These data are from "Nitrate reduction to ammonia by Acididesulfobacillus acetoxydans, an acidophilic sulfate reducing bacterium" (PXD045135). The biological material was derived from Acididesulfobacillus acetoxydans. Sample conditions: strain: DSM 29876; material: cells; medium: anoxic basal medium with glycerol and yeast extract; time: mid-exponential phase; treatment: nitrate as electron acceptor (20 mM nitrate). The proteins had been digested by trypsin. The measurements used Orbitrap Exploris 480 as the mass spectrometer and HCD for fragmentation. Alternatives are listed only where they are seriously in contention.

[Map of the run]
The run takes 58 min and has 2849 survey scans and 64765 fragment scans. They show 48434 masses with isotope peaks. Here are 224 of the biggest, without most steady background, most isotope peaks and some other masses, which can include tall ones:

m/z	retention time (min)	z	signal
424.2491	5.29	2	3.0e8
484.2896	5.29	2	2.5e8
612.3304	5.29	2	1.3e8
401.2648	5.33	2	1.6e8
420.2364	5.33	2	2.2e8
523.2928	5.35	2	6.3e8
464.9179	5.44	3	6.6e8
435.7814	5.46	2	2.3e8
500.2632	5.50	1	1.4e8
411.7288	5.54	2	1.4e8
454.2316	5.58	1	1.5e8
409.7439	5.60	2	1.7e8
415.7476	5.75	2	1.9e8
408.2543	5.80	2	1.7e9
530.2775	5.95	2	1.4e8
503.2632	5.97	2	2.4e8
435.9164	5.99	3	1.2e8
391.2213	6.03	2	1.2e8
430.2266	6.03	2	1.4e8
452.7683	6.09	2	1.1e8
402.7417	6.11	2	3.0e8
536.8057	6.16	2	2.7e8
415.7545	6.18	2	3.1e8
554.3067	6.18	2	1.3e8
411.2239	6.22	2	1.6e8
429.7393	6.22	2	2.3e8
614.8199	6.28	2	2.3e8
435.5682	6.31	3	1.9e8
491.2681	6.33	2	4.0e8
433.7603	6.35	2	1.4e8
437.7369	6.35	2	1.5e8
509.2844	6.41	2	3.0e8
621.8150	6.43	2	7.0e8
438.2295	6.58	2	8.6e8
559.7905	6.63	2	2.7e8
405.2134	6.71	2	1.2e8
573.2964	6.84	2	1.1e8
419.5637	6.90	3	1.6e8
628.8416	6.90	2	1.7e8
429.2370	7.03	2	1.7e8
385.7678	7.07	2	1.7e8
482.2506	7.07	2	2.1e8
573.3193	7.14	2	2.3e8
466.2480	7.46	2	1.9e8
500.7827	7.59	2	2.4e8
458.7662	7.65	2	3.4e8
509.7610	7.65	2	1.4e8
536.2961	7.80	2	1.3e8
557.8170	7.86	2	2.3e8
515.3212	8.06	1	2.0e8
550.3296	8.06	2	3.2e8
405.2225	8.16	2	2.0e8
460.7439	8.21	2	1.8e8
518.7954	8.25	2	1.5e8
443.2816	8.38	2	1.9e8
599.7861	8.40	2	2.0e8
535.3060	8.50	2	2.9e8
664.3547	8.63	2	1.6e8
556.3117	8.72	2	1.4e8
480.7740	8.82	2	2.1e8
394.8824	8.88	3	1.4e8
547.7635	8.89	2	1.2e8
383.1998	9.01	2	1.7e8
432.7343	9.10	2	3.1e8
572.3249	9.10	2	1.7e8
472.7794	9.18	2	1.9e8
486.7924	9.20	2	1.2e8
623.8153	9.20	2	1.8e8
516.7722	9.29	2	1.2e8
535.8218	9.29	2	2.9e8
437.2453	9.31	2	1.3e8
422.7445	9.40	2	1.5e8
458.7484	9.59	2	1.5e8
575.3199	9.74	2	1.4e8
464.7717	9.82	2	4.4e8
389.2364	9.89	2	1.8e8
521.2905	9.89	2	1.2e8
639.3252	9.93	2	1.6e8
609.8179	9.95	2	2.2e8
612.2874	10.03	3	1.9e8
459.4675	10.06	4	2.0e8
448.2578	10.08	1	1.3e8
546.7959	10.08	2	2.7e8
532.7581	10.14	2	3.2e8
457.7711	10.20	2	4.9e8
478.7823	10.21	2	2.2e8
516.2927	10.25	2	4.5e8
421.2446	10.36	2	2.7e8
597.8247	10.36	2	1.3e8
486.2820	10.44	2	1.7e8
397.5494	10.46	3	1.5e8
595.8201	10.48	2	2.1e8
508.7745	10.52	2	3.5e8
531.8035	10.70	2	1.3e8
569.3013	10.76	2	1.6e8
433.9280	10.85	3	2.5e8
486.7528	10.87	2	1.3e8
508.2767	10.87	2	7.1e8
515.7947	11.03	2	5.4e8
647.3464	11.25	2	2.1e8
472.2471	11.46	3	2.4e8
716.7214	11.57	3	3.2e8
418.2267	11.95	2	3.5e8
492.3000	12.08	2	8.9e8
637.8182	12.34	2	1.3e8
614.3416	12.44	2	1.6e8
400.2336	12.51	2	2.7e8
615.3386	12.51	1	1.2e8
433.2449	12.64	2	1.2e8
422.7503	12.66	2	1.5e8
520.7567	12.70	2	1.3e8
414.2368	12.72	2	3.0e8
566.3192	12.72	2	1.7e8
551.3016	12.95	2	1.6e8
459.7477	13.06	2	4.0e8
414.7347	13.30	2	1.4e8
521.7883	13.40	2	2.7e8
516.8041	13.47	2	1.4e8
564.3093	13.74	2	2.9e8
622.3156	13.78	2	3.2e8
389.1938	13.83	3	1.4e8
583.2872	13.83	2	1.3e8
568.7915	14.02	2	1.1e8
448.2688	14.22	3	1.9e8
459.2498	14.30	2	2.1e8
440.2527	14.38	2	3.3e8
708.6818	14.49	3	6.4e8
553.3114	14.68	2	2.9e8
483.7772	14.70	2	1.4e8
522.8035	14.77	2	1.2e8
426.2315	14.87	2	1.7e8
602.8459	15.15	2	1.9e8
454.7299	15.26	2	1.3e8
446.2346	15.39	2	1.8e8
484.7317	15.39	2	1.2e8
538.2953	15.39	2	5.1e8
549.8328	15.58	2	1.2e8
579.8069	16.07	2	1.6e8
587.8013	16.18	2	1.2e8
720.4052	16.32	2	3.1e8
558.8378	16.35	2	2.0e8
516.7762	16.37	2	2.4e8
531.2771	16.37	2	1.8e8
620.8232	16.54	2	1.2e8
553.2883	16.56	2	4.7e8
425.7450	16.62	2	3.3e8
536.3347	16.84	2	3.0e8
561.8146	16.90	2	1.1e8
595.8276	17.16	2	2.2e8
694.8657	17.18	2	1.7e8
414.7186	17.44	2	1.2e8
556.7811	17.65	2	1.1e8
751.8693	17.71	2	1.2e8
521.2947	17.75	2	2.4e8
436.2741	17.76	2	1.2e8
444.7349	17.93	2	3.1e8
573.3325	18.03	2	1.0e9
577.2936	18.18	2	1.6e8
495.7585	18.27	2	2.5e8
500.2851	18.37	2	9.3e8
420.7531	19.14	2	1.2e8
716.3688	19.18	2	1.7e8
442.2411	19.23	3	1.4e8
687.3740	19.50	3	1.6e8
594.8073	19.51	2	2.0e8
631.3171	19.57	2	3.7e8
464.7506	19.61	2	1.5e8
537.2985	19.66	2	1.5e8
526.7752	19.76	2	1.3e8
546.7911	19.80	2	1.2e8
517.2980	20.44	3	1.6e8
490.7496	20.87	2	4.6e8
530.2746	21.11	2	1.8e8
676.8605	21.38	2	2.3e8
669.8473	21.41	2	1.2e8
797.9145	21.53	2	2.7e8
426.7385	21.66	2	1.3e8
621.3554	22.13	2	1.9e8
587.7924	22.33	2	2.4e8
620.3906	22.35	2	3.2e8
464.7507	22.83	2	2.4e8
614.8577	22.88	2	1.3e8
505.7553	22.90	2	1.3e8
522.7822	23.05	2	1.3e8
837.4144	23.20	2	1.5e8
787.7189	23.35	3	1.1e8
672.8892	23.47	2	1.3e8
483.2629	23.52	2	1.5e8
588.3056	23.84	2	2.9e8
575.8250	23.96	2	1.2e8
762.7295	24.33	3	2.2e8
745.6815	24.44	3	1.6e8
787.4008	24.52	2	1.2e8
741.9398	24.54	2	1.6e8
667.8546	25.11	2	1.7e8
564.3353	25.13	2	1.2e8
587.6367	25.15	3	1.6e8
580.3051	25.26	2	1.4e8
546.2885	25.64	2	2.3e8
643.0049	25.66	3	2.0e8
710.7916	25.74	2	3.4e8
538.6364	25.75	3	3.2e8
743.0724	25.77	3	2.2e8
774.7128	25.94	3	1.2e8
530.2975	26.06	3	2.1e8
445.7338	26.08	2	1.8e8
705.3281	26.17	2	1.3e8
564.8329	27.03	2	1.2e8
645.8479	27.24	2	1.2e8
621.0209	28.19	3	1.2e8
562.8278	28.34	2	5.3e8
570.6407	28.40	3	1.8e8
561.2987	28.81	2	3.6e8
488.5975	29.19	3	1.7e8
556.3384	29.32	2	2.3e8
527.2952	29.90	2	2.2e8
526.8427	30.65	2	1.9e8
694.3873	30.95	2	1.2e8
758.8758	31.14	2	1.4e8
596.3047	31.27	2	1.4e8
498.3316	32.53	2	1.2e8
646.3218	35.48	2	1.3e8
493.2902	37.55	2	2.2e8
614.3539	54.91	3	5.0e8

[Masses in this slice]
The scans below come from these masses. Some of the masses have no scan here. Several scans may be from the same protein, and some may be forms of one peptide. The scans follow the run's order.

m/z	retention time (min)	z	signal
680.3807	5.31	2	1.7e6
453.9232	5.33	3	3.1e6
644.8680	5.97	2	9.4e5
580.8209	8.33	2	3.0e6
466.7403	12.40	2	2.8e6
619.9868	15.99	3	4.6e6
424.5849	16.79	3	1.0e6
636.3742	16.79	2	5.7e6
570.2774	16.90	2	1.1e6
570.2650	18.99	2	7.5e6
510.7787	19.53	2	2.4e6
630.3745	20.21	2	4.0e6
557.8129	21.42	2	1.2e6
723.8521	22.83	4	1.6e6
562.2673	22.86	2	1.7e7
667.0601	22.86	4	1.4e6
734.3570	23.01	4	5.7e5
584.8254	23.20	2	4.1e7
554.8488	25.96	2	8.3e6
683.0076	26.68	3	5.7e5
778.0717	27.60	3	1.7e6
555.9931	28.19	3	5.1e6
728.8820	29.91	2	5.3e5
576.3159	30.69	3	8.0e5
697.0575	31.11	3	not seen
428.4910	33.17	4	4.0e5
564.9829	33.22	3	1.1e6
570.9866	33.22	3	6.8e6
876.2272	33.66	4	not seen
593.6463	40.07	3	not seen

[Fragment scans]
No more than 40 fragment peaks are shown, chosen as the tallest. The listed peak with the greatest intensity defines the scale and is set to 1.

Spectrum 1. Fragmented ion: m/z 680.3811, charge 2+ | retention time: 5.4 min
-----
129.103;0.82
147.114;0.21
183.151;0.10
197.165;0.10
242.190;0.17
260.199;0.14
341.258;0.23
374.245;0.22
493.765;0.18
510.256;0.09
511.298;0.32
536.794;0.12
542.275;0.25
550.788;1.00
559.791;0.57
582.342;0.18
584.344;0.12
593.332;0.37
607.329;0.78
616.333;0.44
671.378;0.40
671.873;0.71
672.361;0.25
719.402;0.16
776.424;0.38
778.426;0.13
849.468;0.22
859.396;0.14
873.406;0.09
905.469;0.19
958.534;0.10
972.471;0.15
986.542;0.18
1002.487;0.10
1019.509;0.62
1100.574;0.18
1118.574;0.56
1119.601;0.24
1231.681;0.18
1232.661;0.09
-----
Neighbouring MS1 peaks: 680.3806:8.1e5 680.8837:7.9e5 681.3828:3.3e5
Putative peptide: KLVNEGHAHNIK
Assignment confidence: 99%
From: DNA-directed RNA polymerase subunit beta' (rpoC, A0A8S0WLQ8)
Fragment assignments:
m/z 550.788: b10 2+
m/z 129.103: y1-H2O
m/z 607.329: b11 2+
m/z 671.873: parent-NH3 2+
m/z 1019.509: y9
m/z 559.791: y10 2+
m/z 1118.574: y10
m/z 616.333: y11 2+
m/z 671.378: parent-H2O 2+
m/z 776.424: y7
m/z 511.298: y4
m/z 542.275: b10-NH3 2+
m/z 341.258: b3
m/z 374.245: y3
m/z 849.468: b8
m/z 147.114: y1
m/z 905.469: y8
m/z 986.542: b9
m/z 1100.574: b10
m/z 493.765: b9 2+
m/z 582.342: y5
m/z 1231.681: y11
m/z 242.190: b2
m/z 719.402: y6
m/z 260.199: y2
m/z 778.426: b7
m/z 584.344: b5
m/z 1002.487: y9-NH3
m/z 958.534: a9
m/z 510.256: y9 2+

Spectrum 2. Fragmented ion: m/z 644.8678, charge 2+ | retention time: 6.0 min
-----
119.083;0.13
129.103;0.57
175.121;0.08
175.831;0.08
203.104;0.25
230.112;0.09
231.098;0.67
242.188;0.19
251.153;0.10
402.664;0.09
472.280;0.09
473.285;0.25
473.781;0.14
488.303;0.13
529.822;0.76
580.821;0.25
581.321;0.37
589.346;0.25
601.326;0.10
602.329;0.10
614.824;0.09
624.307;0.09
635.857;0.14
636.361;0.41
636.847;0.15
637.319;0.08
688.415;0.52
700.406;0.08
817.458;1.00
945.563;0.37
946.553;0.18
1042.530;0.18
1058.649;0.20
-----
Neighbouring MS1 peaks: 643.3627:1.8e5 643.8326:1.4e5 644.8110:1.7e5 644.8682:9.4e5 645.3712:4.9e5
Putative peptide: TELKEVTGQRK
Assignment confidence: 99%
From: DNA-directed RNA polymerase subunit beta' (rpoC, A0A8S0WLQ8)
Fragment assignments:
m/z 817.458: y7
m/z 529.822: y9 2+
m/z 231.098: b2
m/z 129.103: y1-H2O
m/z 688.415: y6
m/z 636.361: parent-NH3 2+
m/z 945.563: y8
m/z 473.285: y8 2+
m/z 203.104: a2
m/z 589.346: y5
m/z 1058.649: y9
m/z 242.188: internal LK
m/z 635.857: parent-H2O 2+
m/z 488.303: y4
m/z 601.326: b5
m/z 472.280: b4
m/z 700.406: b6

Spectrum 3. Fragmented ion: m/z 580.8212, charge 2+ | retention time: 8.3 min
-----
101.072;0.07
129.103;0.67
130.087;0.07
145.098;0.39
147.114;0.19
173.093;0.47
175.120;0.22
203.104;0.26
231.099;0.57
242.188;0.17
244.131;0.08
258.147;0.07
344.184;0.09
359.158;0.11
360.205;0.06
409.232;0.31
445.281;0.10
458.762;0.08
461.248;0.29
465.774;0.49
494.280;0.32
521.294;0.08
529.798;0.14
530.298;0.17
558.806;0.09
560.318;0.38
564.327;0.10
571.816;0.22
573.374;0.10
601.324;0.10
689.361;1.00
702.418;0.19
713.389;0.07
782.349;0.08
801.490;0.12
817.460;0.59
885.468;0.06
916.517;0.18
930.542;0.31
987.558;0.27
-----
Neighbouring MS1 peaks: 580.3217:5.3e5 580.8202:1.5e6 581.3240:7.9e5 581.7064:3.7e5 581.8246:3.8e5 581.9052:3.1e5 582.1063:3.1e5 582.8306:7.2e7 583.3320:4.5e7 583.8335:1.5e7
Relative to scan 2, this peptide measures about 128.09 Da lighter. The peaks in common include that scan's b2 and b5. Moved by the same mass: that scan's b4 to 344.184 (b3 here), y4 to 360.205 (y3 here), y5 to 461.248 (y4 here), y6 to 560.318 (y5 here), y7 to 689.361 (y6 here).
Putative peptide: TELKEVTGQR
Assignment confidence: 99%
From: DNA-directed RNA polymerase subunit beta' (rpoC, A0A8S0WLQ8)
Fragment assignments:
m/z 689.361: y6
m/z 817.460: y7
m/z 231.099: b2
m/z 465.774: y8 2+
m/z 560.318: y5
m/z 930.542: y8
m/z 409.232: y7 2+
m/z 461.248: y4
m/z 203.104: a2
m/z 175.120: y1
m/z 571.816: parent-H2O 2+
m/z 242.188: internal LK
m/z 530.298: y9 2+
m/z 601.324: b5
m/z 344.184: b3
m/z 521.294: y9-H2O 2+
m/z 258.147: internal KE
m/z 101.072: Q immonium
m/z 360.205: y3
Likely also present: TAADVEKAVQK/2 at m/z 580.32, with y1 147.114, b2 173.093, b3 244.131, b4 359.158, y4 445.281, y5 573.374, y6 702.418, y7 801.490, b9 885.468, y8 916.517, y9 987.558

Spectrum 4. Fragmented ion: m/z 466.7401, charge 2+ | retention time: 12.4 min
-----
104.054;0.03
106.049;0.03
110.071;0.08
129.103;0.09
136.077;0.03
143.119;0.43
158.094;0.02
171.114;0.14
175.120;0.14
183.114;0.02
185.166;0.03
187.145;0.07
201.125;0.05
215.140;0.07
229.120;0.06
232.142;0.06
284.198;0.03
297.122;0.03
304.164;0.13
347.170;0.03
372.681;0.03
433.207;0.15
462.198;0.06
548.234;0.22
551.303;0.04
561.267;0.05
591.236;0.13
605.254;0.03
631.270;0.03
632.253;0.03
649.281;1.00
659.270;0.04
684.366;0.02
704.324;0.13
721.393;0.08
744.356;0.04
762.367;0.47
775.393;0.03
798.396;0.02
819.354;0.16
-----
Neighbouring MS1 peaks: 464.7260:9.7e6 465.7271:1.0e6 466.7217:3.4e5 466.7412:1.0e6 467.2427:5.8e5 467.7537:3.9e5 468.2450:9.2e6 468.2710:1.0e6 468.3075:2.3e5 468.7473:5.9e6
Putative peptide: GLITDEER
Assignment confidence: 99%
From: DNA-directed RNA polymerase subunit beta' (rpoC, A0A8S0WLQ8)
Fragment assignments:
m/z 649.281: y5
m/z 762.367: y6
m/z 143.119: a2
m/z 548.234: y4
m/z 433.207: y3
m/z 171.114: b2
m/z 175.120: y1
m/z 304.164: y2
m/z 215.140: internal IT
m/z 187.145: internal IT-CO
m/z 744.356: y6-H2O
m/z 631.270: y5-H2O
m/z 284.198: b3
m/z 632.253: y5-NH3
m/z 372.681: y6-H2O 2+
m/z 158.094: y1-NH3

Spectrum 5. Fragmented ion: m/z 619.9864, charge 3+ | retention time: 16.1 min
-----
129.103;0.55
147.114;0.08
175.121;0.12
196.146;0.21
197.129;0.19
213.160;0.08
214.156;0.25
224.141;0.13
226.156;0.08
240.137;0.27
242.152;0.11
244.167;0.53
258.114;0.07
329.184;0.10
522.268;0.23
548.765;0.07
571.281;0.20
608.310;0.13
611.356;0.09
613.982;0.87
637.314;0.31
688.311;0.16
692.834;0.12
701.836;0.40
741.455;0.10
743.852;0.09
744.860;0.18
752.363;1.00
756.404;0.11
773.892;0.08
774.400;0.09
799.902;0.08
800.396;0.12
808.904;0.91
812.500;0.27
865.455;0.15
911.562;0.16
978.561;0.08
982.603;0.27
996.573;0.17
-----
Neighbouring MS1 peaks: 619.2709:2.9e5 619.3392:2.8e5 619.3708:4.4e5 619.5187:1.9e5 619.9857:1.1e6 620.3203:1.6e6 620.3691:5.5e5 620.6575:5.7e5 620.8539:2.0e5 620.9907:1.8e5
Putative peptide: QLLTETEYREYREK
Assignment confidence: 99%
From: DNA-directed RNA polymerase subunit beta' (rpoC, A0A8S0WLQ8)
Fragment assignments:
m/z 752.363: y11 2+
m/z 808.904: y12 2+
m/z 613.982: parent-H2O 3+
m/z 129.103: y1-H2O
m/z 701.836: y10 2+
m/z 637.314: y9 2+
m/z 214.156: a2
m/z 522.268: y7 2+
m/z 865.455: y13 2+
m/z 224.141: b2-H2O
m/z 800.396: y12-NH3 2+
m/z 692.834: y10-H2O 2+
m/z 242.152: b2
m/z 743.852: y11-NH3 2+
m/z 147.114: y1
m/z 799.902: y12-H2O 2+
Likely also present: EKAVAALVVDPK/2 at m/z 620.37, with y2 244.167, b3 329.184, y7 741.455, y9 911.562, y10 982.603, b10 996.573

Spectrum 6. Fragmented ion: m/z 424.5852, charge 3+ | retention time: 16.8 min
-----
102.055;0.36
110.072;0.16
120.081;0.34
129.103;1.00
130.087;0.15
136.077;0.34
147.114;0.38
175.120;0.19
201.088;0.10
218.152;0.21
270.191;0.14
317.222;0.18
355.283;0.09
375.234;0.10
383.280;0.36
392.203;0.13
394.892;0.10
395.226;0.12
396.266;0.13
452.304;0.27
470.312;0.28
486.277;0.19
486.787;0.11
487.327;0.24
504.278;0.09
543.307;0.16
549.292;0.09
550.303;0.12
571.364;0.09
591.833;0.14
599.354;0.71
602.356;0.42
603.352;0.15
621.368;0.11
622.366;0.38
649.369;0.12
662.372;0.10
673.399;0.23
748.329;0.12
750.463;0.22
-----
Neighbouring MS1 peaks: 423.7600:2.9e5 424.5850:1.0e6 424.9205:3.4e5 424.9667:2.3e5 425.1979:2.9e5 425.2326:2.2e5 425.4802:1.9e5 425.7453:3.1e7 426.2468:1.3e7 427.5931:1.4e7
Putative peptide: RILSEADGLVAK
Assignment confidence: 99%
From: DNA-directed RNA polymerase subunit beta' (rpoC, A0A8S0WLQ8)
Fragment assignments:
m/z 129.103: y1-H2O
m/z 599.354: b5
m/z 602.356: y6
m/z 147.114: y1
m/z 383.280: b3
m/z 102.055: E immonium
m/z 470.312: b4
m/z 452.304: b4-H2O
m/z 487.327: y5
m/z 673.399: y7
m/z 218.152: y2
m/z 317.222: y3
m/z 130.087: y1-NH3
m/z 270.191: b2
m/z 201.088: internal EA
m/z 355.283: a3
m/z 571.364: a5

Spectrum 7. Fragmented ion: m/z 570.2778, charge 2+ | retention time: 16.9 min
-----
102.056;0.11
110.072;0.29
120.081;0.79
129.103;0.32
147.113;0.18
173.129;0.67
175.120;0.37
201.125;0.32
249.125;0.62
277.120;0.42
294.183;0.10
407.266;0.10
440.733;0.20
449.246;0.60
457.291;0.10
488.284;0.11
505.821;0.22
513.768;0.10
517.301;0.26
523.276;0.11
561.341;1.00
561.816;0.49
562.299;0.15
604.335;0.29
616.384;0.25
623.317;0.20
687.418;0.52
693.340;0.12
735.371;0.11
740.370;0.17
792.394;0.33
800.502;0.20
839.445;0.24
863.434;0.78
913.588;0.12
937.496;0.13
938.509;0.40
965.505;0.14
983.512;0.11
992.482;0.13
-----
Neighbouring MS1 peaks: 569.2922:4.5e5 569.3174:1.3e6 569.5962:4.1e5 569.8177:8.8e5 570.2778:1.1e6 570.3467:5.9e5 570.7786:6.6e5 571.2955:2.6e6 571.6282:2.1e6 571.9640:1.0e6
Putative peptide: FEAGMGAESIK
Assignment confidence: 99%
From: DNA-directed RNA polymerase subunit beta' (rpoC, A0A8S0WLQ8)
Fragment assignments:
m/z 120.081: F immonium
m/z 863.434: y9
m/z 249.125: a2
m/z 277.120: b2
m/z 792.394: y8
m/z 129.103: y1-H2O
m/z 604.335: y6
m/z 147.113: y1
m/z 992.482: y10
m/z 102.056: E immonium
m/z 735.371: y7
Likely also present: EPLLAKEALR/2 at m/z 570.35, with y1 175.120, y4 488.284, y5 616.384, y6 687.418, y7 800.502, y8 913.588

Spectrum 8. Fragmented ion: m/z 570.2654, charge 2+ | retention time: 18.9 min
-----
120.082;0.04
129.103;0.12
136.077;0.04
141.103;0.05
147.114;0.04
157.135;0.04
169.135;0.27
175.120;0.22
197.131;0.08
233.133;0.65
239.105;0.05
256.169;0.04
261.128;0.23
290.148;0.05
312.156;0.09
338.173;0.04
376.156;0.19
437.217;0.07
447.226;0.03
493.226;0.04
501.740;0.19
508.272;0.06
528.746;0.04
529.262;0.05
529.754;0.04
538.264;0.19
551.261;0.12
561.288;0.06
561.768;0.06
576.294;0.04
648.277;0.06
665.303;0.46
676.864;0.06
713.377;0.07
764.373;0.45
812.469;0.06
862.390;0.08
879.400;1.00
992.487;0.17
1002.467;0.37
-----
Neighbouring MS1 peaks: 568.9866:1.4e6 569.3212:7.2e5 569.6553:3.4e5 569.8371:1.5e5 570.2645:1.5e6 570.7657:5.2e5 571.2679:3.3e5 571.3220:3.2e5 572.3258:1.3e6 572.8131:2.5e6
Putative peptide: M(ox)LDVNNFDR
Assignment confidence: 99%
From: DNA-directed RNA polymerase subunit beta' (rpoC, A0A8S0WLQ8)
Fragment assignments:
m/z 879.400: y7
m/z 233.133: a2
m/z 665.303: y5
m/z 764.373: y6
m/z 261.128: b2
m/z 175.120: y1
m/z 376.156: b3
m/z 538.264: parent-CH4SO 2+
m/z 992.487: y8
m/z 551.261: y4
m/z 312.156: b3-CH4SO
m/z 197.131: b2-CH4SO
m/z 437.217: y3
m/z 648.277: y5-NH3
m/z 290.148: y2
m/z 120.082: F immonium

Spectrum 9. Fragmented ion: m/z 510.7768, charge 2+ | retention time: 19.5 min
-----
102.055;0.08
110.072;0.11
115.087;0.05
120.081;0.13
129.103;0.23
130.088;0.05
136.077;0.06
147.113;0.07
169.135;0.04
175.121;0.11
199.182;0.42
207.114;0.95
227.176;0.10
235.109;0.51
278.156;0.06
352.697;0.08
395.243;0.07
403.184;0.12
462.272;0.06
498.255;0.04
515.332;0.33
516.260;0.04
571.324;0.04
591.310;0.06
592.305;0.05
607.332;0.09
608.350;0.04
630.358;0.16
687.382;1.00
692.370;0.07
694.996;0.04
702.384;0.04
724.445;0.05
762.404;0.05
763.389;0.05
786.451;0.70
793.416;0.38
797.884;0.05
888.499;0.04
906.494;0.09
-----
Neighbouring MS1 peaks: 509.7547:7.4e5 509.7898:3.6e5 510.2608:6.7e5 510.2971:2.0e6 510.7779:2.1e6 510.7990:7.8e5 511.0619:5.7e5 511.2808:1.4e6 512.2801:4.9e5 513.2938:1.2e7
Putative peptide: SFVGDGAIVR
Assignment confidence: 90%
From: Bacterial transferase hexapeptide (Six repeats) (DEACI_0261, A0A8S0Y1M0)
Fragment assignments:
m/z 687.382: y7
m/z 207.114: a2
m/z 786.451: y8
m/z 235.109: b2
m/z 515.332: y5
m/z 630.358: y6
m/z 120.081: F immonium
m/z 175.121: y1

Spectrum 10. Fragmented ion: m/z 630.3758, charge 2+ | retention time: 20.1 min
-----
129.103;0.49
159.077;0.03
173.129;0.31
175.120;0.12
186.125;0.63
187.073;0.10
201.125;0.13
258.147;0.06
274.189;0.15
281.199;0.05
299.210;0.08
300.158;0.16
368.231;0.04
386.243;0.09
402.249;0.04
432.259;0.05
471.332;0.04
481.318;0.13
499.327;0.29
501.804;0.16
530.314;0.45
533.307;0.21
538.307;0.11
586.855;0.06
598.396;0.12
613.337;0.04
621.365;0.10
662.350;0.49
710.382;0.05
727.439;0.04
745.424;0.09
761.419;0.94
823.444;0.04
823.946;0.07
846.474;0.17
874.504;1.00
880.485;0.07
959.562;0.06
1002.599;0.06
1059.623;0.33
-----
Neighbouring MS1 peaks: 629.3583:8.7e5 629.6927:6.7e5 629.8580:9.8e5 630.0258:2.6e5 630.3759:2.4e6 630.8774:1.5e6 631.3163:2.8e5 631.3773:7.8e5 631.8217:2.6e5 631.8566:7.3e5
Putative peptide: SLGKLVETTVGR
Assignment confidence: 99%
From: DNA-directed RNA polymerase subunit beta' (rpoC, A0A8S0WLQ8)
Fragment assignments:
m/z 874.504: y8
m/z 761.419: y7
m/z 186.125: internal GK
m/z 662.350: y6
m/z 530.314: y10 2+
m/z 1059.623: y10
m/z 173.129: a2
m/z 499.327: b5
m/z 533.307: y5
m/z 501.804: y9 2+
m/z 481.318: b5-H2O
m/z 201.125: b2
m/z 175.120: y1
m/z 598.396: b6
m/z 621.365: parent-H2O 2+
m/z 386.243: b4
m/z 299.210: internal LGK
m/z 258.147: b3
m/z 586.855: y11 2+
m/z 1002.599: y9
m/z 432.259: y4
m/z 727.439: b7
m/z 471.332: a5
m/z 368.231: b4-H2O
Likely also present: DALLTGVNTVQK/2 at m/z 629.86, with b2 187.073, b3 300.158, y7 745.424, y8 846.474, y9 959.562

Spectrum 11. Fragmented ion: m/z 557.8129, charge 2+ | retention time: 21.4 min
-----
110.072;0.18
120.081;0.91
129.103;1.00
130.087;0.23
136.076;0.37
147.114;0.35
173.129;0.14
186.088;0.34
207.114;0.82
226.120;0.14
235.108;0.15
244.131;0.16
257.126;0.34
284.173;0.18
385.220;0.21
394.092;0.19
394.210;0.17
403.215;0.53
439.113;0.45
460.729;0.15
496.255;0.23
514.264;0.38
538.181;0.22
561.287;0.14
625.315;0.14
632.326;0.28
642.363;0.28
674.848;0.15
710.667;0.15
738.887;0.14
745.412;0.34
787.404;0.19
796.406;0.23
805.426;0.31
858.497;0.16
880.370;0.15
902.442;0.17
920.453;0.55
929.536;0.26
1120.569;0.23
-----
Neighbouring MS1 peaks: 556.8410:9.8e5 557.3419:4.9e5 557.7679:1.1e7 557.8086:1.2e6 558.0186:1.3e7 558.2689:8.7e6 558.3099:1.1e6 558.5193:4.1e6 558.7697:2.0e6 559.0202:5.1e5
Putative peptide: GQAIIAEIDGK
Assignment confidence: 99%
From: DNA-directed RNA polymerase subunit beta' (rpoC, A0A8S0WLQ8)
Fragment assignments:
m/z 129.103: y1-H2O
m/z 147.114: y1
m/z 186.088: b2
m/z 257.126: b3
m/z 745.412: y7
m/z 632.326: y6
m/z 929.536: y9
m/z 130.087: y1-NH3
m/z 858.497: y8
m/z 561.287: y5

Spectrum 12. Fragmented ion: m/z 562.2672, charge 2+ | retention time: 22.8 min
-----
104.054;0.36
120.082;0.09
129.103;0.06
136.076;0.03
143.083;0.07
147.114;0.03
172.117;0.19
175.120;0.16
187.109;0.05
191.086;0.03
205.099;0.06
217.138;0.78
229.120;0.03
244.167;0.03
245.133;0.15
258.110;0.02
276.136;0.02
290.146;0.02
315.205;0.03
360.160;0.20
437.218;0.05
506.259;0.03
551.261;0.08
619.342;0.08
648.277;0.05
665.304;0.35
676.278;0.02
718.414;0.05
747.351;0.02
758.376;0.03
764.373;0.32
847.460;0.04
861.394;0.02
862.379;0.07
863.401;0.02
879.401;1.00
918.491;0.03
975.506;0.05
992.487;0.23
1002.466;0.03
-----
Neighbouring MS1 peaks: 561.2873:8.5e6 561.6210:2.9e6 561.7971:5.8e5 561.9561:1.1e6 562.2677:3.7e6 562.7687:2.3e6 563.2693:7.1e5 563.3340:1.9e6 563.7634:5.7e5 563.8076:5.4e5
Against scan 8, this peptide measures about 16.00 Da lighter. Recurring here: that scan's y1, y2, y3, y4, y5, y6, y7 and y8. Shifted by that mass: that scan's b2 to 245.133, b3 to 360.160.
Putative peptide: MLDVNNFDR
Assignment confidence: 99%
From: DNA-directed RNA polymerase subunit beta' (rpoC, A0A8S0WLQ8)
Fragment assignments:
m/z 879.401: y7
m/z 217.138: a2
m/z 104.054: M immonium
m/z 665.304: y5
m/z 764.373: y6
m/z 992.487: y8
m/z 360.160: b3
m/z 175.120: y1
m/z 245.133: b2
m/z 120.082: F immonium
m/z 551.261: y4
m/z 862.379: y7-NH3
m/z 648.277: y5-NH3
m/z 437.218: y3
m/z 229.120: internal LD
m/z 290.146: y2
m/z 276.136: y4 2+
m/z 747.351: y6-NH3
m/z 861.394: y7-H2O
Likely also present: FGAEVLETTR/2 at m/z 561.79, with b2 205.099, y4 506.259, y5 619.342, y6 718.414, y7 847.460, y8 918.491

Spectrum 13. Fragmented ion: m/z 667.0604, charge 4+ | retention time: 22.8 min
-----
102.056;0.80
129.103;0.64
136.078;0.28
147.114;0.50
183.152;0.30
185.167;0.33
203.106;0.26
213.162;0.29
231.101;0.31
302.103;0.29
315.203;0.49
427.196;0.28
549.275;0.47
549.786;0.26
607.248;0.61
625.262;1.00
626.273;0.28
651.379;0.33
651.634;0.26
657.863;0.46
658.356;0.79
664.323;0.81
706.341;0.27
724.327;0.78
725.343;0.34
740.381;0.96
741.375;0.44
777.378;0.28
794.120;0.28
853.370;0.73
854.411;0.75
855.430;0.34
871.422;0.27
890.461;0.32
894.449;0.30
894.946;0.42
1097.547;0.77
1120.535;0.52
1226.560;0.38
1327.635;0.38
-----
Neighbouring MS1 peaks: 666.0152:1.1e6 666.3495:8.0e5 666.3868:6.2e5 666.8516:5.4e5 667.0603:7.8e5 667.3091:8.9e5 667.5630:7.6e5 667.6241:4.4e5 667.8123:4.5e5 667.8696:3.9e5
Putative peptide: VHDGDTVEAGDELTEGSVNPHDMLK
Assignment confidence: 90%
From: DNA-directed RNA polymerase subunit beta' (rpoC, A0A8S0WLQ8)
Fragment assignments:
m/z 625.262: b6
m/z 740.381: y6
m/z 664.323: y12 2+
m/z 102.056: E immonium
m/z 724.327: b7
m/z 1097.547: y10
m/z 854.411: y7
m/z 853.370: b8
m/z 129.103: y1-H2O
m/z 607.248: b6-H2O
m/z 147.114: y1
m/z 549.275: y10 2+
m/z 1327.635: y12
m/z 231.101: internal TE
m/z 427.196: b8 2+
m/z 871.422: y16 2+

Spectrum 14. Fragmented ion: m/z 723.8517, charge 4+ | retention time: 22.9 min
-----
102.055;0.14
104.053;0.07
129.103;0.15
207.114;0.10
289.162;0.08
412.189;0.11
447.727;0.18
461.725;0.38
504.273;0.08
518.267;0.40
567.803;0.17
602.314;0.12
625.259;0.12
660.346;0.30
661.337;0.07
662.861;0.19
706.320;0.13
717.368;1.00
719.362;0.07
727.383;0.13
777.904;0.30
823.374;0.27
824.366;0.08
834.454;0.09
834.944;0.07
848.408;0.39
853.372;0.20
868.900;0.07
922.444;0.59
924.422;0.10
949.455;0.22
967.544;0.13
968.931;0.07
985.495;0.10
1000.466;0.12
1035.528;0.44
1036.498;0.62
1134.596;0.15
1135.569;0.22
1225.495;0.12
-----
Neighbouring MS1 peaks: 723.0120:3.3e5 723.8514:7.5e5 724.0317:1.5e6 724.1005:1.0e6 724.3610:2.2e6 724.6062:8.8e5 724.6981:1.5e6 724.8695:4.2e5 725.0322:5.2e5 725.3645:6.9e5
Relative to scan 13, the neutral mass is about 227.17 Da heavier. Recurring here: scan 13's b6 and b8. Shifted by that mass, divided by the ion's charge: scan 13's y6 to 967.544 (y8 here), y10 2+ to 662.861 (y12 2+ here), y12 2+ to 777.904 (y14 2+ here).
Putative peptide: VHDGDTVEAGDELTEGSVNPHDMLKVK
Assignment confidence: 90%
From: DNA-directed RNA polymerase subunit beta' (rpoC, A0A8S0WLQ8)
Fragment assignments:
m/z 777.904: y14 2+
m/z 853.372: b8
m/z 662.861: y12 2+
m/z 129.103: y1-H2O
m/z 102.055: E immonium
m/z 727.383: y13 2+
m/z 967.544: y8
m/z 706.320: b7-H2O
m/z 625.259: b6
m/z 1225.495: b12
m/z 924.422: b9
m/z 834.454: y15 2+
m/z 104.053: M immonium
m/z 719.362: parent-H2O 4+
Likely also present: TGAGHGVDQVLVSTMGGSQVNR/3 at m/z 724.03, with y2 289.162, y6 660.346, y7 717.368, b9 823.374, y8 848.408, b10 922.444, y9 949.455, b11 1035.528, b12 1134.596

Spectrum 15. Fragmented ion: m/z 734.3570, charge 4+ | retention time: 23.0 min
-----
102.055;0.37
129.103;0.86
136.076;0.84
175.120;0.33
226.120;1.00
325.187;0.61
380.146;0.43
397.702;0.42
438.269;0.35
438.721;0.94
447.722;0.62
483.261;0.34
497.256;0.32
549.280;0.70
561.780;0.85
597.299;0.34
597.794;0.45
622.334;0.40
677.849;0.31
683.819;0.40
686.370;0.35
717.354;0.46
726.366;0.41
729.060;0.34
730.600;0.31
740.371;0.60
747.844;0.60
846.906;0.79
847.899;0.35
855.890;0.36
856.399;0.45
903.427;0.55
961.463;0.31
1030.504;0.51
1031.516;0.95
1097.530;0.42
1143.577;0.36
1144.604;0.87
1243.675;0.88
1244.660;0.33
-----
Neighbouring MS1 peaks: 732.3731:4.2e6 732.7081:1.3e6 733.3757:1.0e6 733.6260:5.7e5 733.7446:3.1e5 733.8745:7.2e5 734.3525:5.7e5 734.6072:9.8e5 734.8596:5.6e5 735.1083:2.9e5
Compared with scan 13, the neutral mass is about 269.19 Da heavier. Shared peaks include scan 13's y6, y10 and y10 2+. Shifted by that mass, divided by the ion's charge: that scan's b8 2+ to 561.780 (b10 2+ here).
Putative peptide: LRVHDGDTVEAGDELTEGSVNPHDMLK
Assignment confidence: 90%
From: DNA-directed RNA polymerase subunit beta' (rpoC, A0A8S0WLQ8)
Fragment assignments:
m/z 438.721: b8-H2O 2+
m/z 129.103: y1-H2O
m/z 561.780: b10 2+
m/z 549.280: y10 2+
m/z 447.722: b8 2+
m/z 740.371: y6
m/z 747.844: b14 2+
m/z 1097.530: y10
m/z 102.055: E immonium
m/z 597.299: b11 2+
m/z 497.256: b9 2+

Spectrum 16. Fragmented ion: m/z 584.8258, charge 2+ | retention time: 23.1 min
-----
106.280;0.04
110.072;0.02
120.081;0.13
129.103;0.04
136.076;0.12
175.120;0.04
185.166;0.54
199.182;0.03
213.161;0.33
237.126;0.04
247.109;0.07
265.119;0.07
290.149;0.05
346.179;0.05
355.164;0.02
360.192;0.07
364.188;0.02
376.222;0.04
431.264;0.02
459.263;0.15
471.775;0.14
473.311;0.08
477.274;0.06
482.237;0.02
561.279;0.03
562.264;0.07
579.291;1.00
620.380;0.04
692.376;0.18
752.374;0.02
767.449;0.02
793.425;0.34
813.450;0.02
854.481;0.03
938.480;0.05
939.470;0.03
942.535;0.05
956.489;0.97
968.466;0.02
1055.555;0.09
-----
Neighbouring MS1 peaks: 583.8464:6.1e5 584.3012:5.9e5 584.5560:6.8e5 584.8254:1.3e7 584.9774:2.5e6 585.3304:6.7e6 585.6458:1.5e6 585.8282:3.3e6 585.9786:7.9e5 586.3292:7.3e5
Putative peptide: IVYTIPYGSR
Assignment confidence: 99%
From: DNA-directed RNA polymerase subunit beta' (rpoC, A0A8S0WLQ8)
Fragment assignments:
m/z 579.291: y5
m/z 956.489: y8
m/z 185.166: a2
m/z 793.425: y7
m/z 213.161: b2
m/z 692.376: y6
m/z 459.263: b4-H2O
m/z 136.076: Y immonium
m/z 1055.555: y9
m/z 562.264: y5-NH3
m/z 265.119: internal YT
m/z 247.109: internal YT-H2O
m/z 477.274: b4
m/z 938.480: y8-H2O
m/z 290.149: y5 2+
m/z 346.179: internal VYT-H2O
m/z 376.222: b3
m/z 237.126: internal YT-CO
m/z 175.120: y1
m/z 939.470: y8-NH3
m/z 561.279: y5-H2O
m/z 364.188: internal VYT
m/z 482.237: y4

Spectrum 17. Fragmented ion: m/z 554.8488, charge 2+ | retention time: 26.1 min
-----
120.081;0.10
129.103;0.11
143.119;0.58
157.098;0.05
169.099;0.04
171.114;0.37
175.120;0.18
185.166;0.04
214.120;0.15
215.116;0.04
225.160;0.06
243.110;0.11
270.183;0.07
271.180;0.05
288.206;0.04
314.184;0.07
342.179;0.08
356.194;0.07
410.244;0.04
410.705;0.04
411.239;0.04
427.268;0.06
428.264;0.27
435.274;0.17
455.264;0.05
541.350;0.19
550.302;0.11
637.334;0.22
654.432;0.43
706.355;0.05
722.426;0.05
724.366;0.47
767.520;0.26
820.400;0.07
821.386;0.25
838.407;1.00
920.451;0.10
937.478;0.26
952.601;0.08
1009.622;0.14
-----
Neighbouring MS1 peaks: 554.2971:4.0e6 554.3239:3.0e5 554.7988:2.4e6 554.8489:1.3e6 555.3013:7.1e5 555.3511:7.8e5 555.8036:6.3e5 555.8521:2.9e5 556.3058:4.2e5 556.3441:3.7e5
Putative peptide: VGGGAILLPGVR
Assignment confidence: 99%
From: Bacterial transferase hexapeptide (Six repeats) (DEACI_0261, A0A8S0Y1M0)
Fragment assignments:
m/z 654.432: y6
m/z 428.264: y4
m/z 767.520: y7
m/z 541.350: y5
m/z 175.120: y1
m/z 214.120: b3
m/z 1009.622: y11
m/z 129.103: a2
m/z 243.110: internal GGGA
m/z 342.179: b5
m/z 952.601: y10
m/z 314.184: y3-NH3
m/z 427.268: a6
m/z 157.098: b2
m/z 455.264: b6
m/z 411.239: y4-NH3
Likely also present: GLVNSSDFLR/2 at m/z 554.29, with b2 171.114, b3 270.183, y2 288.206, y3 435.274, y4 550.302, y5 637.334, y6 724.366, y7 838.407, y8 937.478

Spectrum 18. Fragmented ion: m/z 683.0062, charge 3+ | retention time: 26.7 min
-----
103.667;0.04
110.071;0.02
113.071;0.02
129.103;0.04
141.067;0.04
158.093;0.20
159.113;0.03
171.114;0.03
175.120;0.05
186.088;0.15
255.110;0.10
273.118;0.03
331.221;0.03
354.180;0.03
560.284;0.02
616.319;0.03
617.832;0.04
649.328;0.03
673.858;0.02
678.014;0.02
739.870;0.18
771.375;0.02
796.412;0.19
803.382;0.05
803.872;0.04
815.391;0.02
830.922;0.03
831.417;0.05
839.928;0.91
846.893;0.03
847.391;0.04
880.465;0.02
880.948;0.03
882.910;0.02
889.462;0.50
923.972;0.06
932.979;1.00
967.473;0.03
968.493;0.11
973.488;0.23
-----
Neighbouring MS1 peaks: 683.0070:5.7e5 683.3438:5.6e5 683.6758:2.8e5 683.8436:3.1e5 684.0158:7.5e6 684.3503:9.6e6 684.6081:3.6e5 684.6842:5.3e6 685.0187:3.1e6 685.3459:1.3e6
Putative peptide: IGLASPEM(ox)IHNWSYGEVK
Assignment confidence: 90%
From: DNA-directed RNA polymerase subunit beta' (rpoC, A0A8S0WLQ8)
Fragment assignments:
m/z 803.382: y13 2+
m/z 847.391: y14 2+ M+1
m/z 129.103: y1-H2O
m/z 171.114: b2
m/z 967.473: y17 2+
m/z 846.893: y14 2+
m/z 815.391: b8
m/z 110.071: H immonium
m/z 771.375: y13-CH4SO 2+

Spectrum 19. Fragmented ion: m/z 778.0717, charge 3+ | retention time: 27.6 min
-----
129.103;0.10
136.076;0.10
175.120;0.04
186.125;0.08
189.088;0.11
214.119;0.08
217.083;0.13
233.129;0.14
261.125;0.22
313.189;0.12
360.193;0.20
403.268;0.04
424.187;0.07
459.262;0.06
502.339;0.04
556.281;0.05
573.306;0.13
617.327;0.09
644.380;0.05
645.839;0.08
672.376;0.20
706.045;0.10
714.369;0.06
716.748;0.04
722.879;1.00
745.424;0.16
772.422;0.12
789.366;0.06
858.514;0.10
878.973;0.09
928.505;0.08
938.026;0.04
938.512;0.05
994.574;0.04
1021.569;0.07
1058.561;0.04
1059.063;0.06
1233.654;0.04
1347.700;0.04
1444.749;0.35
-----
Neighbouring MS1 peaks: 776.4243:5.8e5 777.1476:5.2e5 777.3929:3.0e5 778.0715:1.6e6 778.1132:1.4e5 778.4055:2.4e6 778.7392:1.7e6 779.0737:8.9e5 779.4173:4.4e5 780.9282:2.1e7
Putative peptide: SEPYVVNVPGGPDYINEVAGKK
Assignment confidence: 99%
From: DNA-directed RNA polymerase subunit beta' (rpoC, A0A8S0WLQ8)
Fragment assignments:
m/z 722.879: y14 2+
m/z 1444.749: y14
m/z 261.125: internal PY
m/z 672.376: internal PYVVNV
m/z 360.193: internal PYV
m/z 745.424: y7
m/z 233.129: internal PY-CO
m/z 573.306: internal PYVVN
m/z 217.083: b2
m/z 772.422: y15 2+
m/z 313.189: internal VVN
m/z 189.088: a2
m/z 706.045: y20 3+
m/z 129.103: y1-H2O
m/z 858.514: y8
m/z 136.076: Y immonium
m/z 878.973: y17 2+
m/z 617.327: y11 2+
m/z 214.119: internal VN
m/z 928.505: y18 2+
m/z 186.125: internal GK
m/z 645.839: y12 2+
m/z 424.187: internal PGGPD
m/z 1021.569: y9
m/z 1059.063: y20 2+ M+1
m/z 459.262: internal PYVV
m/z 714.369: y14-NH3 2+
m/z 1233.654: y11
m/z 1058.561: y20 2+
m/z 403.268: y4
m/z 1347.700: y13
m/z 502.339: y5

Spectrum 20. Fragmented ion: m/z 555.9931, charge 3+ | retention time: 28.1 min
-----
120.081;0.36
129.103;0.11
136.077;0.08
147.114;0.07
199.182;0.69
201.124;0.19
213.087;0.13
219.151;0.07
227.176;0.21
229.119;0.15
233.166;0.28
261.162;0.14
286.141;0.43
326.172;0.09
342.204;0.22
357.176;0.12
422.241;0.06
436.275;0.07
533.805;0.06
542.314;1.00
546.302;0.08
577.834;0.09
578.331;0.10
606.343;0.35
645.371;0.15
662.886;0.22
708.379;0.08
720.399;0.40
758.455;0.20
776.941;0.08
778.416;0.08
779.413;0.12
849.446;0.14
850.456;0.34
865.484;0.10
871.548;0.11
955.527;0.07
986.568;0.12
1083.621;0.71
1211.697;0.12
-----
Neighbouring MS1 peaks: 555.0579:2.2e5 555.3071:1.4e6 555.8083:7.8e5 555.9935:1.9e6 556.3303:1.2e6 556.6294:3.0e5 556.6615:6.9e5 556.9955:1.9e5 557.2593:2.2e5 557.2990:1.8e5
Putative peptide: LLDLGAPDIIVRNEK
Assignment confidence: 99%
From: DNA-directed RNA polymerase subunit beta' (rpoC, A0A8S0WLQ8)
Fragment assignments:
m/z 542.314: y9 2+
m/z 1083.621: y9
m/z 199.182: a2
m/z 286.141: internal DLG
m/z 720.399: y13 2+
m/z 606.343: y11 2+
m/z 662.886: y12 2+
m/z 342.204: b3
m/z 227.176: b2
m/z 758.455: y6
m/z 201.124: internal LD-CO
m/z 645.371: y5
m/z 229.119: internal LD
m/z 213.087: internal PD
m/z 357.176: internal DLGA
m/z 986.568: y8
m/z 871.548: y7
m/z 129.103: y1-H2O
m/z 578.331: y10 2+ M+1
m/z 326.172: internal PDI
m/z 577.834: y10 2+
m/z 546.302: y4
m/z 776.941: y14 2+
m/z 436.275: y7 2+
m/z 147.114: y1
m/z 533.805: y9-NH3 2+

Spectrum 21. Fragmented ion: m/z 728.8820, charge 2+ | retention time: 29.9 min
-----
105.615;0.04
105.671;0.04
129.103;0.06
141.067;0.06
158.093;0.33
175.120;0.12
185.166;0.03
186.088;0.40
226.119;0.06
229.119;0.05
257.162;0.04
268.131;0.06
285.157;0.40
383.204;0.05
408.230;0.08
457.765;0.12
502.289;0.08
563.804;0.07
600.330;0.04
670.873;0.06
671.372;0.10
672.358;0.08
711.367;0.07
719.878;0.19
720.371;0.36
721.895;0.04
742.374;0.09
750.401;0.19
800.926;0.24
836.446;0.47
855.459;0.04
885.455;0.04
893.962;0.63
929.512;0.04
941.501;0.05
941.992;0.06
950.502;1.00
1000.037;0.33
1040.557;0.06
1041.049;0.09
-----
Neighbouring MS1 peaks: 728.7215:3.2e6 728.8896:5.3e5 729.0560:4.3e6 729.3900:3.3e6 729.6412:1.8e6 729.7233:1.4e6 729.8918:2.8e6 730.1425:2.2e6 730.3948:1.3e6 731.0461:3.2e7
Putative peptide: unassigned

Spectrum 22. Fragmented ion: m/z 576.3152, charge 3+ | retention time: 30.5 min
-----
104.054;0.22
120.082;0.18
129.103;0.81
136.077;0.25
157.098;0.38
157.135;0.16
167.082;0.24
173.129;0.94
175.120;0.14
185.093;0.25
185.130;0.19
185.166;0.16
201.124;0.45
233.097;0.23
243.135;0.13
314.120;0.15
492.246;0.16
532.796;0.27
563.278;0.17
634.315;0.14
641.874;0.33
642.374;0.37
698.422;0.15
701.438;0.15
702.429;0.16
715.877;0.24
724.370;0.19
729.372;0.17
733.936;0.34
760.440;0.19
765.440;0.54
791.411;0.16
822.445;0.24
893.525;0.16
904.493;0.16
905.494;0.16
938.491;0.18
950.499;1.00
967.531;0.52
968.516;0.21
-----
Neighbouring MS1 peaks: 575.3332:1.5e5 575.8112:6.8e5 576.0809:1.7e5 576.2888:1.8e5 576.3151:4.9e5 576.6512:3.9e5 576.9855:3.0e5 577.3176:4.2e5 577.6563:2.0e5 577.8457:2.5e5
Putative peptide: EMALELFKPFVM(ox)KK
Assignment confidence: 90%
From: DNA-directed RNA polymerase subunit beta' (rpoC, A0A8S0WLQ8)
Fragment assignments:
m/z 129.103: y1-H2O
m/z 765.440: y6
m/z 642.374: y10 2+ M+1
m/z 733.936: y12 2+
m/z 641.874: y10 2+
m/z 233.097: a2
m/z 104.054: M immonium
m/z 120.082: F immonium
m/z 893.525: y7
m/z 314.120: b3-H2O
m/z 701.438: y6-CH4SO

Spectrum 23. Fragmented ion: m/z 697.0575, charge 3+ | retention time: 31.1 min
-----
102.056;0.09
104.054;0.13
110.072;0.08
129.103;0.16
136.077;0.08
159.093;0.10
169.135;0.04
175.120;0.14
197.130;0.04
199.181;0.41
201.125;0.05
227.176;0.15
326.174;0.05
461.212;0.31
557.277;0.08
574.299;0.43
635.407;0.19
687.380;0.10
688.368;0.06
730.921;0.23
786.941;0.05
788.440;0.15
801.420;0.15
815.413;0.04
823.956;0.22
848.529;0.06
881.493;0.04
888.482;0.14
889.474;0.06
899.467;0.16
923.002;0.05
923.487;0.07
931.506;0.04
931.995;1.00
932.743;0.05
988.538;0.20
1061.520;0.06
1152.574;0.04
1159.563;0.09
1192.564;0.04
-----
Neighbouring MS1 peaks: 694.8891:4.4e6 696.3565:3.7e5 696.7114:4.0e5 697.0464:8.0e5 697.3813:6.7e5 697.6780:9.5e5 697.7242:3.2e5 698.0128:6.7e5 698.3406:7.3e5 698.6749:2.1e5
Putative peptide: ILSEADGLVAKIEQQYRR
Assignment confidence: 90%
From: DNA-directed RNA polymerase subunit beta' (rpoC, A0A8S0WLQ8)
Fragment assignments:
m/z 931.995: y16 2+
m/z 199.181: a2
m/z 730.921: y12 2+
m/z 823.956: y14 2+
m/z 988.538: y17 2+
m/z 227.176: b2
m/z 788.440: y13 2+
m/z 175.120: y1
m/z 888.482: y15 2+
m/z 102.056: E immonium
m/z 136.077: Y immonium
m/z 923.487: y16-NH3 2+
m/z 201.125: internal LS
Likely also present: KMTNVPVEMEMNLLGNDR/3 at m/z 697.68, with y4 461.212, y5 574.299, y6 687.380, y7 801.420, b8 899.467

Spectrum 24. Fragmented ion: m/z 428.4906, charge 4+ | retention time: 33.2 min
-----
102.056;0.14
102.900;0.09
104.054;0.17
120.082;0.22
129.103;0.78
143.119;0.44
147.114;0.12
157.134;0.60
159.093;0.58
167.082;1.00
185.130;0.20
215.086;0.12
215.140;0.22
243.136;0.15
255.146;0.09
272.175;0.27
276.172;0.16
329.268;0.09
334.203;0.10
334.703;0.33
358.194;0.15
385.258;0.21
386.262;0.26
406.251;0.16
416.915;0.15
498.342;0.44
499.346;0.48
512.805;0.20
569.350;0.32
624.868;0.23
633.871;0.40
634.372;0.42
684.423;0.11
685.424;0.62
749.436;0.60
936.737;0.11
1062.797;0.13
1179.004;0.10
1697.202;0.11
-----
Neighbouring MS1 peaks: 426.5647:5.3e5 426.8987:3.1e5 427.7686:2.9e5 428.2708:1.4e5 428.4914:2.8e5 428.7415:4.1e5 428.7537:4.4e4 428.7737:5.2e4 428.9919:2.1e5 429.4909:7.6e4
Putative peptide: EMALELFKPFVMKK
Assignment confidence: 90%
From: DNA-directed RNA polymerase subunit beta' (rpoC, A0A8S0WLQ8)
Fragment assignments:
m/z 129.103: y1-H2O
m/z 749.436: y6
m/z 634.372: y10 2+ M+1
m/z 633.871: y10 2+
m/z 569.350: y9 2+
m/z 624.868: y10-H2O 2+
m/z 120.082: F immonium
m/z 512.805: y8 2+
m/z 104.054: M immonium
m/z 406.251: y3
m/z 102.056: a1
m/z 147.114: y1

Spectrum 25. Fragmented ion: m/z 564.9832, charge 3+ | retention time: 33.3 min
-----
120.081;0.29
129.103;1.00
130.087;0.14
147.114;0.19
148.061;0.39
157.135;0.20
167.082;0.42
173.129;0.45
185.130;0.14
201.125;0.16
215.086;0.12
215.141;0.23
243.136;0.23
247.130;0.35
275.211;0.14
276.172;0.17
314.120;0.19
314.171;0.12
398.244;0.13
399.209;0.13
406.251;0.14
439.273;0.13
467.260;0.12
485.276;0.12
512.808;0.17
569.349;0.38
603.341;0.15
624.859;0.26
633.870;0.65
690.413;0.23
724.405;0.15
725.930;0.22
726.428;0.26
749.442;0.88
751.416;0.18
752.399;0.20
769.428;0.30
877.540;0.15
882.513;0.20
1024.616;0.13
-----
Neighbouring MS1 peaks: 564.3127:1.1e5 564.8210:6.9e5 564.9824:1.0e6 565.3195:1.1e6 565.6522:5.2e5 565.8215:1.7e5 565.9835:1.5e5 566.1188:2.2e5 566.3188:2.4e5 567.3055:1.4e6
Against scan 24, the neutral mass is about 18.01 Da lighter. Shared peaks include that scan's y1, y3, y6, y8 2+, y9 2+ and y10 2+.
Putative peptide: (pyro)-EMALELFKPFVMKK
Assignment confidence: 70%
From: DNA-directed RNA polymerase subunit beta' (rpoC, A0A8S0WLQ8), if the peptide is right
Fragment assignments:
m/z 129.103: y1-H2O
m/z 749.442: y6
m/z 633.870: y10 2+
m/z 569.349: y9 2+
m/z 120.081: F immonium
m/z 726.428: y12 2+ M+1
m/z 624.859: y10-H2O 2+
m/z 690.413: y11 2+
m/z 243.136: internal LE
m/z 215.141: internal LE-CO
m/z 725.930: y12 2+
m/z 157.135: internal AL-CO
m/z 147.114: y1
m/z 314.120: b3
m/z 512.808: y8 2+
m/z 276.172: internal FK
m/z 877.540: y7
m/z 603.341: internal PFVMK
m/z 406.251: y3
m/z 275.211: y2
m/z 185.130: internal AL
m/z 130.087: y1-NH3
m/z 1024.616: y8
m/z 439.273: y7 2+
m/z 314.171: internal ALE
m/z 215.086: a2

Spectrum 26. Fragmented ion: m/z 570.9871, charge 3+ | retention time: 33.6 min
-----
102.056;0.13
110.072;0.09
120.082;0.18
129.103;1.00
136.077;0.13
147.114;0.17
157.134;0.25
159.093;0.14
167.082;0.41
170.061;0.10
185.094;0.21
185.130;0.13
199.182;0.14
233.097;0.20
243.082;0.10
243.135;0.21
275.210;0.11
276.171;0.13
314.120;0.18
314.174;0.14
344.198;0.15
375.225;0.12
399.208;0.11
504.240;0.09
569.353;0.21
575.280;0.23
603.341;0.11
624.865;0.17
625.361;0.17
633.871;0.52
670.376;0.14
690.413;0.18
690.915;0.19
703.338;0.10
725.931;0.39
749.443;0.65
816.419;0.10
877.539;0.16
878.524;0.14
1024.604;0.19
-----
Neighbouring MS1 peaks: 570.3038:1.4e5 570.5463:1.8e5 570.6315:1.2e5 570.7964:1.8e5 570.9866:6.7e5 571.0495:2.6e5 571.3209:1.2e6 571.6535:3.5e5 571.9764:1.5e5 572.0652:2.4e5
Same neutral mass as scan 24, at another charge and at about the same time. The peaks in common include scan 24's y1, y6, y9 2+ and y10 2+.
Putative peptide: EMALELFKPFVMKK
Assignment confidence: 99%
From: DNA-directed RNA polymerase subunit beta' (rpoC, A0A8S0WLQ8)
Fragment assignments:
m/z 129.103: y1-H2O
m/z 749.443: y6
m/z 633.871: y10 2+
m/z 725.931: y12 2+
m/z 157.134: internal AL-CO
m/z 569.353: y9 2+
m/z 243.135: internal LE
m/z 233.097: a2
m/z 1024.604: y8
m/z 690.915: y11 2+ M+1
m/z 120.082: F immonium
m/z 314.120: b3-H2O
m/z 690.413: y11 2+
m/z 147.114: y1
m/z 625.361: y10-NH3 2+
m/z 624.865: y10-H2O 2+
m/z 877.539: y7
m/z 344.198: internal PFV
m/z 314.174: internal ALE
m/z 185.130: internal AL
m/z 102.056: a1
m/z 276.171: internal FK
m/z 375.225: y6 2+
m/z 275.210: y2
m/z 243.082: b2-H2O

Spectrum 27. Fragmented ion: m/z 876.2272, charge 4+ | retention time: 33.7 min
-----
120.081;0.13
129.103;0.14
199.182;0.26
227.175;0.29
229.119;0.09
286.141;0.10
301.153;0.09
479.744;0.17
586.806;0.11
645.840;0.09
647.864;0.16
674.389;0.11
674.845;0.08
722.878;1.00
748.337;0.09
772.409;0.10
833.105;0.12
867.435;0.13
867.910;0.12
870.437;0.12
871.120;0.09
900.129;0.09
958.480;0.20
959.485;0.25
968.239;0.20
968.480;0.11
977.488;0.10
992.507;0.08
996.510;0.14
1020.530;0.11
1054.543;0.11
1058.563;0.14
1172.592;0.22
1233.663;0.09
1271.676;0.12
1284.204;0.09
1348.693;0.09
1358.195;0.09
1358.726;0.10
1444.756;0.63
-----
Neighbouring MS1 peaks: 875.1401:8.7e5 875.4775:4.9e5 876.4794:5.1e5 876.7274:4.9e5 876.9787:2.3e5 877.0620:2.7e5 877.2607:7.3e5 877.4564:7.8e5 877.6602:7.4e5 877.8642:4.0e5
Compared with scan 19, this peptide measures about 1169.69 Da heavier. Recurring here: scan 19's y11, y12 2+, y14, y14 2+, y15 2+ and y20 2+.
Putative peptide: ILFNSVIPTGKSEPYVVNVPGGPDYINEVAGKK
Assignment confidence: 90%
From: DNA-directed RNA polymerase subunit beta' (rpoC, A0A8S0WLQ8)
Fragment assignments:
m/z 722.878: y14 2+
m/z 1444.756: y14
m/z 227.175: b2
m/z 199.182: a2
m/z 129.103: y1-H2O
m/z 1058.563: y20 2+
m/z 120.081: F immonium
m/z 674.389: b6
m/z 772.409: y15 2+
m/z 229.119: internal EV
m/z 301.153: internal NSV
m/z 645.840: y12 2+
m/z 1358.195: y26 2+
m/z 1233.663: y11

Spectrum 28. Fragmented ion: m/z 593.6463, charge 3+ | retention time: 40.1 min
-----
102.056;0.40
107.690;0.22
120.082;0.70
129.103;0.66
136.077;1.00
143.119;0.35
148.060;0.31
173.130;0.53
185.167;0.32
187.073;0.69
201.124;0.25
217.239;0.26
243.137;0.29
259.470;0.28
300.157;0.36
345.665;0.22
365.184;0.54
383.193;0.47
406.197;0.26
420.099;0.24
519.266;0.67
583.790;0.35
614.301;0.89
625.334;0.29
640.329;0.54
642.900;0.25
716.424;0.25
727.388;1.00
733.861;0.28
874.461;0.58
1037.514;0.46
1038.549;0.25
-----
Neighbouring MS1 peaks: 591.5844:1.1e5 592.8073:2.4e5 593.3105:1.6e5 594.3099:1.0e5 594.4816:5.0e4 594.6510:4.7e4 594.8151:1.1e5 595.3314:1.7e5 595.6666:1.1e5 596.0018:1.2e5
Putative peptide: EGLTVLEYFISSHGAR
Assignment confidence: 99%
From: DNA-directed RNA polymerase subunit beta' (rpoC, A0A8S0WLQ8)
Fragment assignments:
m/z 727.388: y7
m/z 136.077: Y immonium
m/z 614.301: y6
m/z 120.082: F immonium
m/z 187.073: b2
m/z 519.266: y9 2+
m/z 874.461: y8
m/z 640.329: y11 2+
m/z 173.130: internal TV-CO
m/z 383.193: b4-H2O
m/z 1037.514: y9
m/z 102.056: a1
m/z 300.157: b3
m/z 583.790: y10 2+
m/z 243.137: internal LE
m/z 406.197: internal LEY
m/z 201.124: internal TV

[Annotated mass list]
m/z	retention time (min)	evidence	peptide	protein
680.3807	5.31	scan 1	KLVNEGHAHNIK	rpoC
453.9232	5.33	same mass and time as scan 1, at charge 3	KLVNEGHAHNIK	rpoC
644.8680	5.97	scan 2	TELKEVTGQRK	rpoC
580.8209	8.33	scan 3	TELKEVTGQR	rpoC
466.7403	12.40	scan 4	GLITDEER	rpoC
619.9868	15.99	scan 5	QLLTETEYREYREK	rpoC
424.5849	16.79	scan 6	RILSEADGLVAK	rpoC
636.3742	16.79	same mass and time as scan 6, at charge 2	RILSEADGLVAK	rpoC
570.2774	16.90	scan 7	FEAGMGAESIK	rpoC
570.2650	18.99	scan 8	M(ox)LDVNNFDR	rpoC
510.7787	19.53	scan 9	SFVGDGAIVR	Bacterial transferase hexapeptide (Six repeats) (A0A8S0Y1M0)
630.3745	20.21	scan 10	SLGKLVETTVGR	rpoC
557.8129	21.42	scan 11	GQAIIAEIDGK	rpoC
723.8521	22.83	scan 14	VHDGDTVEAGDELTEGSVNPHDMLKVK	rpoC
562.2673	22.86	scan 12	MLDVNNFDR	rpoC
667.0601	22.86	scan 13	VHDGDTVEAGDELTEGSVNPHDMLK	rpoC
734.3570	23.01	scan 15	LRVHDGDTVEAGDELTEGSVNPHDMLK	rpoC
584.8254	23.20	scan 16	IVYTIPYGSR	rpoC
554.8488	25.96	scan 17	VGGGAILLPGVR	Bacterial transferase hexapeptide (Six repeats) (A0A8S0Y1M0)
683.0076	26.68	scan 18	IGLASPEM(ox)IHNWSYGEVK	rpoC
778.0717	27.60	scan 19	SEPYVVNVPGGPDYINEVAGKK	rpoC
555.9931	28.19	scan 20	LLDLGAPDIIVRNEK	rpoC
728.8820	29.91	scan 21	not assigned	-
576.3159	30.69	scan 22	EMALELFKPFVM(ox)KK	rpoC
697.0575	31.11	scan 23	ILSEADGLVAKIEQQYRR	rpoC
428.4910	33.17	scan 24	EMALELFKPFVMKK	rpoC
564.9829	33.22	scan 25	(pyro)-EMALELFKPFVMKK (uncertain)	rpoC, if the peptide is right
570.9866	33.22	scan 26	EMALELFKPFVMKK	rpoC
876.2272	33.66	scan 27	ILFNSVIPTGKSEPYVVNVPGGPDYINEVAGKK	rpoC
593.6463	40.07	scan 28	EGLTVLEYFISSHGAR	rpoC

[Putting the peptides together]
- Scans 1, 2, 3, 4, 5, 6, 7, 8, 10, 11, 12, 13, 14, 15, 16, 18, 19, 20, 22, 23, 24, 26, 27 and 28: 21 peptides of DNA-directed RNA polymerase subunit beta' (rpoC, A0A8S0WLQ8). These scans cover residues 1-9, 12-29, 148-161, 166-176, 193-203, 271-285, 360-384, 541-585, 638-664, 736-751, 933-943 and 965-1003 of its 1156 residues. Scan 25 may belong here too.
- Scans 9 and 17: 2 peptides of Bacterial transferase hexapeptide (Six repeats) (DEACI_0261, A0A8S0Y1M0). These scans cover residues 231-240 and 320-331 of its 372 residues.